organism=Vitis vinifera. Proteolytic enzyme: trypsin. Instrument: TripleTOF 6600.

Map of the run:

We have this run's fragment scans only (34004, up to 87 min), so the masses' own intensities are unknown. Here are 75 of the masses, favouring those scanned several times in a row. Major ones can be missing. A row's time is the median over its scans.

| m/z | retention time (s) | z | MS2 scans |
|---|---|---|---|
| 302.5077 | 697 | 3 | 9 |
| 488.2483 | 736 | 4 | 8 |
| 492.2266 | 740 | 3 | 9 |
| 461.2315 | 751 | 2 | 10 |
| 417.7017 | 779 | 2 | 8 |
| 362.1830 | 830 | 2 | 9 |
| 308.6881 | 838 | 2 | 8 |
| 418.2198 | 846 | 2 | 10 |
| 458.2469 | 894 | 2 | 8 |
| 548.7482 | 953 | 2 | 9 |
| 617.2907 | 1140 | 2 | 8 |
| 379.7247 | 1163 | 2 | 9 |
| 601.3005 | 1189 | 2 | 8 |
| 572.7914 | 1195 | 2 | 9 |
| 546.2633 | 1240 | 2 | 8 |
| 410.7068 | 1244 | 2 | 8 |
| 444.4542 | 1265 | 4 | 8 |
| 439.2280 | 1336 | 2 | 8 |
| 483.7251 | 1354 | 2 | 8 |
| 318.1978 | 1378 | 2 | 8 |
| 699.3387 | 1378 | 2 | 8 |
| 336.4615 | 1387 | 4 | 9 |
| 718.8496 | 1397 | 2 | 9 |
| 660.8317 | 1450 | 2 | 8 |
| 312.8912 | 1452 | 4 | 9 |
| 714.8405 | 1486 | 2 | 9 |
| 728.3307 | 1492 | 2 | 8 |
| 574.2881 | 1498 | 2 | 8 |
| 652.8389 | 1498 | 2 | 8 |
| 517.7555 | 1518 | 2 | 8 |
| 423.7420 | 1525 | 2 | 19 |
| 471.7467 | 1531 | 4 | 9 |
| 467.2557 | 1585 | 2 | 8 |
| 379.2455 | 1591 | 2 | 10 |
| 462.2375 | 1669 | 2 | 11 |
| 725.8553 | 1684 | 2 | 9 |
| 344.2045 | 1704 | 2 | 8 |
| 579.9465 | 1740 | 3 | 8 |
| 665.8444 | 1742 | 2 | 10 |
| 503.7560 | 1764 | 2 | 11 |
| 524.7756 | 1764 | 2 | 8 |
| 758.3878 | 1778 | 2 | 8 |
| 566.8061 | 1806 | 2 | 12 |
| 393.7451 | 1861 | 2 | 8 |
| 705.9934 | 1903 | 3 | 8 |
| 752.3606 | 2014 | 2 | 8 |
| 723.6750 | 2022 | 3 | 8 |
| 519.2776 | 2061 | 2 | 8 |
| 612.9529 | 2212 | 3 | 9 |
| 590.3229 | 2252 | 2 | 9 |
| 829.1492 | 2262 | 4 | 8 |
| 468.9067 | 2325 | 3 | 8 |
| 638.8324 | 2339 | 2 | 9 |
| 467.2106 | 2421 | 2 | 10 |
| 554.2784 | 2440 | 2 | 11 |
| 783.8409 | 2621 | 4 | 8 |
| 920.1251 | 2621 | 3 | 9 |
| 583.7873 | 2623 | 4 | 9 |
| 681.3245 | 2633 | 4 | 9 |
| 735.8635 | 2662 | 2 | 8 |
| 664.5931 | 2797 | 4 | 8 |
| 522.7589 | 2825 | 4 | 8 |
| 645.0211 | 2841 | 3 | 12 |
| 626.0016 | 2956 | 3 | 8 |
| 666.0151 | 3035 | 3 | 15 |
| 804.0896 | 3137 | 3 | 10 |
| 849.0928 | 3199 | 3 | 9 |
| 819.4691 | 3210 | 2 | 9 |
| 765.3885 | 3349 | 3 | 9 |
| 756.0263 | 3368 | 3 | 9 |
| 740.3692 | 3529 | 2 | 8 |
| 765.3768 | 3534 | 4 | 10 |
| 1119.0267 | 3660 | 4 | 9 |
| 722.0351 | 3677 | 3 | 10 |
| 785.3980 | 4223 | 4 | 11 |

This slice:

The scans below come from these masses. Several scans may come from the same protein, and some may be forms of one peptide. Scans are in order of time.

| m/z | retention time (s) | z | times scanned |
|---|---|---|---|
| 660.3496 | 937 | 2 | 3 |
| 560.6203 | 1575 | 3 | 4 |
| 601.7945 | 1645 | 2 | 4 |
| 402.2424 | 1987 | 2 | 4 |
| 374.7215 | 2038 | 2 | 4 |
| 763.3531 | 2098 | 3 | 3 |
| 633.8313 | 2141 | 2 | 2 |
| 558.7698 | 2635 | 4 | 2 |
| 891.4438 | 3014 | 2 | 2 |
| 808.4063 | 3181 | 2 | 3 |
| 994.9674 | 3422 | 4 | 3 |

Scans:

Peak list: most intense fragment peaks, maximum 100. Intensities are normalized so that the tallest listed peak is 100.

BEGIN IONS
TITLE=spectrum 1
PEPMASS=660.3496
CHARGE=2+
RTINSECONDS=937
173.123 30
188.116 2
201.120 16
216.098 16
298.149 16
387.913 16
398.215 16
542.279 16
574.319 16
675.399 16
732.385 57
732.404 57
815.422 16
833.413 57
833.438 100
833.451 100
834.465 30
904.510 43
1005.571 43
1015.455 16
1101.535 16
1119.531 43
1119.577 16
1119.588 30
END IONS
Fragment annotation:
  574.319 y5
  675.399 y6
  732.404 y7
  833.451 y8
  904.510 y9
  1005.571 y10
  1119.577 y11
  201.120 b2
  815.422 y8-H2O
  1101.535 y11-H2O
  298.149 b3-NH3
  398.215 b4-H2O
  173.123 a2
  216.098 int TN
  834.465 y8 iso1
Rank 1: VTNTATGTQATVR
Confidence: secure
From: Barwin domain-containing protein (VIT_14s0081g00030, A0A866VXR5)

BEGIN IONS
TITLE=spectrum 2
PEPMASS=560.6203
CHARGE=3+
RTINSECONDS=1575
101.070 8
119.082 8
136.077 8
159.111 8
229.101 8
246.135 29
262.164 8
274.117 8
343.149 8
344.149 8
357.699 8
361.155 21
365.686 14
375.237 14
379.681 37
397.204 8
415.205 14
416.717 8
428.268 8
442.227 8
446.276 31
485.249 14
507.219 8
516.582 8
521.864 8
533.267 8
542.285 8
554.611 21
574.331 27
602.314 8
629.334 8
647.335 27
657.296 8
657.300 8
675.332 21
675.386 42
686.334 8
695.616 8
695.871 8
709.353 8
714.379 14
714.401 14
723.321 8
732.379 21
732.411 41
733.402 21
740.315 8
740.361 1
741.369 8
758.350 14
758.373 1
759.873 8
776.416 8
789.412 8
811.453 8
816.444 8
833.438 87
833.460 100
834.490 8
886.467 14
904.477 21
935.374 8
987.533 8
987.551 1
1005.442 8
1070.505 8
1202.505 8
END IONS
Relative to scan 1, this peptide measures about 360.15 Da heavier. Shared peaks include scan 1's y5, y6, y7 and y8.
Fragment annotation:
  375.237 y3
  446.276 y4
  574.331 y5
  675.386 y6
  732.411 y7
  833.438 y8
  904.477 y9
  274.117 b2
  361.155 b3
  675.332 b6
  1005.442 b10
  428.268 y4-H2O
  714.379 y7-H2O
  357.699 y7-H2O++
  816.444 y8-NH3
  886.467 y9-H2O
  987.533 y10-H2O
  602.314 y12-NH3++
  343.149 b3-H2O
  442.227 b4-H2O
  657.300 b6-H2O
  758.350 b7-H2O
  246.135 a2
  554.611 precursor-H2O+++
  101.070 imm(Q)
  733.402 y7 iso1
Rank 1: C[Carbamidomethyl]LSVTNTATGTQATVR
Confidence: secure
From: Barwin domain-containing protein (VIT_14s0081g00030, A0A866VXR5)

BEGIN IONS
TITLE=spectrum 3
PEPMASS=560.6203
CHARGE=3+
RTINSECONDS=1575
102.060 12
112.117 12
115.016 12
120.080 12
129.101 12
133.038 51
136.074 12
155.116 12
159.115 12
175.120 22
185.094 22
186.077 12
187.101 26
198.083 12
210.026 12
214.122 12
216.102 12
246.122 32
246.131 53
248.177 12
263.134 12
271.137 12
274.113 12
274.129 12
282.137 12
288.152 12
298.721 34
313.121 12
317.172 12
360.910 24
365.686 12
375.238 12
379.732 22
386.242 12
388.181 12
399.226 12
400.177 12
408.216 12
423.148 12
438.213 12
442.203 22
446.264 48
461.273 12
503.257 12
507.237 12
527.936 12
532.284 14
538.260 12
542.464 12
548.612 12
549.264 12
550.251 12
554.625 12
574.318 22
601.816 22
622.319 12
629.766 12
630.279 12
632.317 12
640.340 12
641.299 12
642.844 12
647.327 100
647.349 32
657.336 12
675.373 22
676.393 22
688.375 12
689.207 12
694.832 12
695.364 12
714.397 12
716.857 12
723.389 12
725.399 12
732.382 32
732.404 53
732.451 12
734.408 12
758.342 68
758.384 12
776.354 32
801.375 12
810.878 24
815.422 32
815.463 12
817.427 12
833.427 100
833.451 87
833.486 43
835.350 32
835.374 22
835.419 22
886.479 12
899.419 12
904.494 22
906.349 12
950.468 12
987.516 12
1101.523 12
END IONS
The same precursor as scan 2 and at about the same time. Shared peaks include that scan's y3, y5, y6, y7, y8 and y9.
Fragment annotation:
  175.120 y1
  375.238 y3
  446.264 y4
  574.318 y5
  675.373 y6
  732.404 y7
  833.451 y8
  904.494 y9
  503.257 y10++
  274.129 b2
  776.354 b7
  714.397 y7-H2O
  815.422 y8-H2O
  408.216 y8-H2O++
  886.479 y9-H2O
  987.516 y10-H2O
  1101.523 y11-H2O
  601.816 y12-H2O++
  695.364 y14-NH3++
  442.203 b4-H2O
  758.342 b7-H2O
  133.038 a1
  246.131 a2
  554.625 precursor-H2O+++
  288.152 int SVT
  388.181 int TNTA
Rank 1: C[Carbamidomethyl]LSVTNTATGTQATVR
Confidence: secure
From: Barwin domain-containing protein (VIT_14s0081g00030, A0A866VXR5)

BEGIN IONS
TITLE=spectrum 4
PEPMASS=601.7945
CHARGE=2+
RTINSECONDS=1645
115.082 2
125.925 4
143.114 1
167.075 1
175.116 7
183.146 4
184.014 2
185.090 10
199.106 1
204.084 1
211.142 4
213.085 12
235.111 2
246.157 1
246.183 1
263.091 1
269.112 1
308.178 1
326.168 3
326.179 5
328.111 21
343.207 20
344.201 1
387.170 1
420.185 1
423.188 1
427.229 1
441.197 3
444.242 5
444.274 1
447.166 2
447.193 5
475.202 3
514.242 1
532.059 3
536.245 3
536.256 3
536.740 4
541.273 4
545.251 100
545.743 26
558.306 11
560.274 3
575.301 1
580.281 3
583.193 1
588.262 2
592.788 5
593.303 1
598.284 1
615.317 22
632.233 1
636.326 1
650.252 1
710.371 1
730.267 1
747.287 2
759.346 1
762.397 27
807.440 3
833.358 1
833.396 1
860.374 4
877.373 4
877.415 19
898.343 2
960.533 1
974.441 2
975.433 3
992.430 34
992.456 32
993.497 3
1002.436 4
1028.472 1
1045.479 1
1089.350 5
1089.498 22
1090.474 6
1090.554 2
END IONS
Fragment annotation:
  175.116 y1
  246.157 y2
  343.207 y3
  444.242 y4
  558.306 y5
  615.317 y6
  762.397 y7
  877.415 y8
  992.456 y9
  1089.498 y10
  545.251 y10++
  211.142 b2
  326.168 b3
  441.197 b4
  588.262 b5
  759.346 b7
  860.374 b8
  1028.472 b10
  326.179 y3-NH3
  427.229 y4-NH3
  541.273 y5-NH3
  598.284 y6-NH3
  974.441 y9-H2O
  975.433 y9-NH3
  536.245 y10-H2O++
  536.740 y10-NH3++
  423.188 b4-H2O
  183.146 a2
  560.274 a5
  592.788 precursor-H2O++
  185.090 int PD-CO
  199.106 int TP
  213.085 int PD
  328.111 int PDD
  420.185 int FGNT
Rank 1: IPDDFGNTPAR
Confidence: secure
From: Leucine-rich repeat-containing N-terminal plant-type domain-containing protein (VitviT2T_003548, A0ABY9BMG3)

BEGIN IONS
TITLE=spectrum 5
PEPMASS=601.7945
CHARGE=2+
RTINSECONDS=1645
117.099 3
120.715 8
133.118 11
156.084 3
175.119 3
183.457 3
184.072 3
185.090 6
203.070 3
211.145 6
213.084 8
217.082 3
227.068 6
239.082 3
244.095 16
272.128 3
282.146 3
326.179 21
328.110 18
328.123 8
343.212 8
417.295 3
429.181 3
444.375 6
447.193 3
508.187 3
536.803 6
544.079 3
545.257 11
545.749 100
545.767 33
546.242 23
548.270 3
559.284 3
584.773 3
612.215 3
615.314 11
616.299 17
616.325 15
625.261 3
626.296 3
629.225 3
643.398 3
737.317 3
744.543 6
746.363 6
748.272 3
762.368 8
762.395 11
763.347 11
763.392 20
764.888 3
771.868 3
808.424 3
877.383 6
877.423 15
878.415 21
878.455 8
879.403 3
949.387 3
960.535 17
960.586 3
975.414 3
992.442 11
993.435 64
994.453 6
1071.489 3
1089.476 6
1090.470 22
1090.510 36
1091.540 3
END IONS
Same precursor as scan 4 and at about the same time. The peaks in common include scan 4's b2, y1, y3, y6, y7, y8, y9 and y10++.
Fragment annotation:
  175.119 y1
  343.212 y3
  615.314 y6
  762.395 y7
  877.423 y8
  992.442 y9
  545.257 y10++
  211.145 b2
  326.179 b3
  975.414 y9-NH3
  1071.489 y10-H2O
Rank 1: IPDDFGNTPAR
Confidence: secure
From: Leucine-rich repeat-containing N-terminal plant-type domain-containing protein (VitviT2T_003548, A0ABY9BMG3)

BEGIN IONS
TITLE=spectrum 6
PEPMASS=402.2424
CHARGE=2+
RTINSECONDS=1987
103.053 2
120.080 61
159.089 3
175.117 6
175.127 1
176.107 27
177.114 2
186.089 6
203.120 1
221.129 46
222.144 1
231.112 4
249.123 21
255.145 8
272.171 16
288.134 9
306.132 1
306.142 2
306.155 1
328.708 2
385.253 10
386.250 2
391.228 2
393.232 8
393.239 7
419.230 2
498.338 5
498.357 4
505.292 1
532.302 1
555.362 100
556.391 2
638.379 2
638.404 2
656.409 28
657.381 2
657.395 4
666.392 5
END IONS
Fragment annotation:
  175.117 y1
  272.171 y2
  385.253 y3
  498.338 y4
  555.362 y5
  656.409 y6
  328.708 y6++
  249.123 b2
  306.142 b3
  419.230 b4
  532.302 b5
  255.145 y2-NH3
  638.404 y6-H2O
  231.112 b2-H2O
  288.134 b3-H2O
  221.129 a2
  391.228 a4
  393.239 precursor-H2O++
  120.080 imm(F)
  386.250 y3 iso1
Rank 1: FTGLIPR
Confidence: secure
From: Leucine-rich repeat-containing N-terminal plant-type domain-containing protein (VitviT2T_003548, A0ABY9BMG3)

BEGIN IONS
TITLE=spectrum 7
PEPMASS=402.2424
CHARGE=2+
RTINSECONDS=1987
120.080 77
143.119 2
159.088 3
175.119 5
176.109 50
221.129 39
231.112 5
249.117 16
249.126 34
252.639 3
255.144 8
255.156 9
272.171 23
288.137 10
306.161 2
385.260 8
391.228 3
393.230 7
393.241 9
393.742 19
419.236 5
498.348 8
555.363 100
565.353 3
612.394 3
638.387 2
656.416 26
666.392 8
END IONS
Same precursor as scan 6 and at about the same time. Shared peaks include that scan's b2, b4, y1, y2, y3, y4, y5 and y6.
Fragment annotation:
  175.119 y1
  272.171 y2
  385.260 y3
  498.348 y4
  555.363 y5
  656.416 y6
  249.126 b2
  419.236 b4
  255.144 y2-NH3
  638.387 y6-H2O
  231.112 b2-H2O
  288.137 b3-H2O
  221.129 a2
  393.241 precursor-H2O++
  393.742 precursor-NH3++
  120.080 imm(F)
Rank 1: FTGLIPR
Confidence: secure
From: Leucine-rich repeat-containing N-terminal plant-type domain-containing protein (VitviT2T_003548, A0ABY9BMG3)

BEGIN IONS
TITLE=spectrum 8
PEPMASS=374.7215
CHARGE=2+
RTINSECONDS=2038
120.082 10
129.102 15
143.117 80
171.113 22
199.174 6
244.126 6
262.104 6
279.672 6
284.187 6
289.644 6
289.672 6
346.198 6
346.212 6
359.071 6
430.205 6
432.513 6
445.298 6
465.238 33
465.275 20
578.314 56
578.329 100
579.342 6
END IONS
Fragment annotation:
  465.238 y4
  578.329 y5
  289.672 y5++
  346.212 y6++
  171.113 b2
  284.187 b3
  129.102 y1-H2O
  244.126 y2-NH3
  143.117 a2
  120.082 imm(F)
  579.342 y5 iso1
Rank 1: GLLGFNK
Confidence: uncertain
From: glucan endo-1,3-beta-D-glucosidase (VIT_18s0001g12390, E0CQB9), if the peptide is right

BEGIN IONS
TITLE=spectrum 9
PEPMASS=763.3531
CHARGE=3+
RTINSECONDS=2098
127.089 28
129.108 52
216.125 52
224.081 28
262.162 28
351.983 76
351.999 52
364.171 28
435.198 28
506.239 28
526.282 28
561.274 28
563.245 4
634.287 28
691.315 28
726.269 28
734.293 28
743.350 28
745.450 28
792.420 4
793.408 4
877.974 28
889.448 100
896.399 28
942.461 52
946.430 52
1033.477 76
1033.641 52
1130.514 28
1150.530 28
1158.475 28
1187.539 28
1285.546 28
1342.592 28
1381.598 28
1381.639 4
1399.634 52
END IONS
Fragment annotation:
  364.171 y3
  435.198 y4
  506.239 y5
  634.287 y6
  691.315 y7
  889.448 y9
  946.430 y10
  1033.477 y11
  1130.514 y12
  1187.539 y13
  216.125 b2
  1158.475 b10
  1342.592 b12
  1399.634 b13
  1381.598 b13-H2O
Rank 1: SKYGWTAFC[Carbamidomethyl]GPSGPTGQAAC[Carbamidomethyl]GK
Confidence: probable
From: Barwin domain-containing protein (VIT_14s0081g00030, A0A866VXR5)

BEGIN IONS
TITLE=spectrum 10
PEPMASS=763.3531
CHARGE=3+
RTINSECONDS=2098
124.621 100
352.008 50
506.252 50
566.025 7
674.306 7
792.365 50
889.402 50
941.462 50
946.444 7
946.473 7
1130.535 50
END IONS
The same precursor as scan 9 and at about the same time. Recurring here: that scan's y5, y10 and y12.
Fragment annotation:
  506.252 y5
  792.365 y8
  889.402 y9
  946.444 y10
  1130.535 y12
  674.306 y14++
  941.462 b8
Rank 1: SKYGWTAFC[Carbamidomethyl]GPSGPTGQAAC[Carbamidomethyl]GK
Confidence: probable
From: Barwin domain-containing protein (VIT_14s0081g00030, A0A866VXR5)

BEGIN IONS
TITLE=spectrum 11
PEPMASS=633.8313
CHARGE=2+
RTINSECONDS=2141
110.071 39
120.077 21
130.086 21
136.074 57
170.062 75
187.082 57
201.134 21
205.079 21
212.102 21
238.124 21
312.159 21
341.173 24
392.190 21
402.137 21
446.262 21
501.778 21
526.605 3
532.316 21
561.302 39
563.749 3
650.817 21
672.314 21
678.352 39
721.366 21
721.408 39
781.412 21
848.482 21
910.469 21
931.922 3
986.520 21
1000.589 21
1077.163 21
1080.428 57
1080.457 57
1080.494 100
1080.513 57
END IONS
Fragment annotation: nothing assigned
Rank 1: no reliable match

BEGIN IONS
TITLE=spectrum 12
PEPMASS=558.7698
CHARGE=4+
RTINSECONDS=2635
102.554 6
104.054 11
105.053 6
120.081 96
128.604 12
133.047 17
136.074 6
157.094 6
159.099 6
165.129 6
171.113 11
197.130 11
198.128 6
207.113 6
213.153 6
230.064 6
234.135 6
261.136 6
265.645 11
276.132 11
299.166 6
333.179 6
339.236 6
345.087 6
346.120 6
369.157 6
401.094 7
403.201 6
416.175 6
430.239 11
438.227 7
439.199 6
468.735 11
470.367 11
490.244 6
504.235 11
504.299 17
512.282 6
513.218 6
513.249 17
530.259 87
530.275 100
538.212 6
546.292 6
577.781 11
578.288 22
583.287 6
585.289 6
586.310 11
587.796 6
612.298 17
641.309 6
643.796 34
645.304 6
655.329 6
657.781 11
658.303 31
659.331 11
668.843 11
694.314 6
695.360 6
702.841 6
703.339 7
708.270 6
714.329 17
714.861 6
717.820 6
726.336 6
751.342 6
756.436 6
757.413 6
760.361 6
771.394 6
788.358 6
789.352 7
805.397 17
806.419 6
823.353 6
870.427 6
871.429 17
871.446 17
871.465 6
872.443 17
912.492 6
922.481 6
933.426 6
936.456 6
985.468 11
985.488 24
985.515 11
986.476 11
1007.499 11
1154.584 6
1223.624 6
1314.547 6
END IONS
Fragment annotation:
  530.275 y5
  265.645 y5++
  658.303 y6
  805.397 y7
  403.201 y7++
  823.353 b7
  936.456 b8
  468.735 b8++
  1007.499 b9
  504.235 b9++
  1154.584 b10
  577.781 b10++
  1314.547 b11
  657.781 b11++
  714.329 b12++
  416.175 y4-NH3
  513.249 y5-NH3
  641.309 y6-NH3
  788.358 y7-NH3
  659.331 int PETLAF
  120.081 imm(F)
Rank 1: SDHRPETLAFC[Carbamidomethyl]LFQPNSGR
Confidence: probable
From: glucan endo-1,3-beta-D-glucosidase (VIT_18s0001g12390, E0CQB9)

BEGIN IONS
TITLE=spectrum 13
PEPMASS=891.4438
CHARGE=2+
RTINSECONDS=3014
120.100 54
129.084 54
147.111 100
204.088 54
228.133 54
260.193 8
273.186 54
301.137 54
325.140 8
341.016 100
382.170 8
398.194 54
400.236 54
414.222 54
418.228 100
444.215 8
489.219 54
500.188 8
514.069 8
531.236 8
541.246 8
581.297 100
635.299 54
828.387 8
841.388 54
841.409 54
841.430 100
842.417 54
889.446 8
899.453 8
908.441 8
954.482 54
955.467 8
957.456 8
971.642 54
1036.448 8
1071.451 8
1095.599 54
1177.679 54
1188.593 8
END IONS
Fragment annotation:
  147.111 y1
  418.228 y4
  581.297 y5
  841.409 y7
  954.482 y8
  301.137 b2
  414.222 b3
  828.387 b7
  842.417 y7 iso1
Rank 1: NWINSNVLPYYPSSK
Confidence: probable
From: glucan endo-1,3-beta-D-glucosidase (VIT_18s0001g12390, E0CQB9)

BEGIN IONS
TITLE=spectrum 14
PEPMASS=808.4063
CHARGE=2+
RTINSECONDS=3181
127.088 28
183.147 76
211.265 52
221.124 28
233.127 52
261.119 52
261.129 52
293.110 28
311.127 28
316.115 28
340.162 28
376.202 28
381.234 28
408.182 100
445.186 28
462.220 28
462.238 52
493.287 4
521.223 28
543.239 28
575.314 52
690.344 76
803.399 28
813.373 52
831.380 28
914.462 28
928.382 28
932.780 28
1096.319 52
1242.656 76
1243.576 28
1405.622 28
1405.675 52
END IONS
Fragment annotation:
  462.238 y4
  575.314 y5
  690.344 y6
  803.399 y7
  1405.675 y11
  813.373 b6
  914.462 y8-H2O
  183.147 a2
  521.223 int YELD
Rank 1: LPYFYELDLSNNK
Confidence: probable
From: Leucine-rich repeat-containing N-terminal plant-type domain-containing protein (VitviT2T_003548, A0ABY9BMG3)

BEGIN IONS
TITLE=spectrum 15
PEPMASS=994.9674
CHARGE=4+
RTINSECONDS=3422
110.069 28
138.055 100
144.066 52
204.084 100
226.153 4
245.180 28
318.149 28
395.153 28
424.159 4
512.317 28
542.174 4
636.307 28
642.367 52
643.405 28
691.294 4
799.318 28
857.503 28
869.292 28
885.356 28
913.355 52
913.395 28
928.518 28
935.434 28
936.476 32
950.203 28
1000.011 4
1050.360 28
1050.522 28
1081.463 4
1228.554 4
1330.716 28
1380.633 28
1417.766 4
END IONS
Fragment annotation:
  642.367 y5
  857.503 y7
  928.518 y8
  1330.716 y11
  1417.766 y12
  799.318 b6
  913.395 b7
  1081.463 b9
  1380.633 b12
  318.149 b3-H2O
  110.069 imm(H)
Rank 1: ATYHYYNPAQNGWDLNAVSAYC[Carbamidomethyl]STWDASKPLAWR
Confidence: probable
From: Barwin domain-containing protein (VIT_14s0081g00030, A0A866VXR5)

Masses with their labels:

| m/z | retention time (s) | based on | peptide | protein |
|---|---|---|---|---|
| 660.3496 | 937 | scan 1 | VTNTATGTQATVR | Barwin domain-containing protein (A0A866VXR5) |
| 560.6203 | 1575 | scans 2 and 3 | C[Carbamidomethyl]LSVTNTATGTQATVR | Barwin domain-containing protein (A0A866VXR5) |
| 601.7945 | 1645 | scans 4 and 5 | IPDDFGNTPAR | Leucine-rich repeat-containing N-terminal plant-type domain-containing protein (A0ABY9BMG3) |
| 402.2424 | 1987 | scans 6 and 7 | FTGLIPR | Leucine-rich repeat-containing N-terminal plant-type domain-containing protein (A0ABY9BMG3) |
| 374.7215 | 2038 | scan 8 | GLLGFNK (uncertain) | glucan endo-1,3-beta-D-glucosidase (E0CQB9), if the peptide is right |
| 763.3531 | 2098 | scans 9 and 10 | SKYGWTAFC[Carbamidomethyl]GPSGPTGQAAC[Carbamidomethyl]GK | Barwin domain-containing protein (A0A866VXR5) |
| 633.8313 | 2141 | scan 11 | unknown | - |
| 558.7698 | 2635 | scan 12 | SDHRPETLAFC[Carbamidomethyl]LFQPNSGR | glucan endo-1,3-beta-D-glucosidase (E0CQB9) |
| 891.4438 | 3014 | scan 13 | NWINSNVLPYYPSSK | glucan endo-1,3-beta-D-glucosidase (E0CQB9) |
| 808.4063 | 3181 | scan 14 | LPYFYELDLSNNK | Leucine-rich repeat-containing N-terminal plant-type domain-containing protein (A0ABY9BMG3) |
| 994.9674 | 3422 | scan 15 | ATYHYYNPAQNGWDLNAVSAYC[Carbamidomethyl]STWDASKPLAWR | Barwin domain-containing protein (A0A866VXR5) |

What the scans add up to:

- Scans 1, 2, 3, 9, 10 and 15: 4 peptides of Barwin domain-containing protein (VIT_14s0081g00030, A0A866VXR5). These scans cover residues 29-100 of its 143 residues.
- Scans 4, 5, 6, 7 and 14: 3 peptides of Leucine-rich repeat-containing N-terminal plant-type domain-containing protein (VitviT2T_003548, A0ABY9BMG3). These scans cover residues 179-191, 243-253 and 262-268 of its 445 residues.
- Scans 12 and 13: 2 peptides of glucan endo-1,3-beta-D-glucosidase (VIT_18s0001g12390, E0CQB9). These scans cover residues 98-112 and 210-228 of its 465 residues. Scan 8 may belong here too.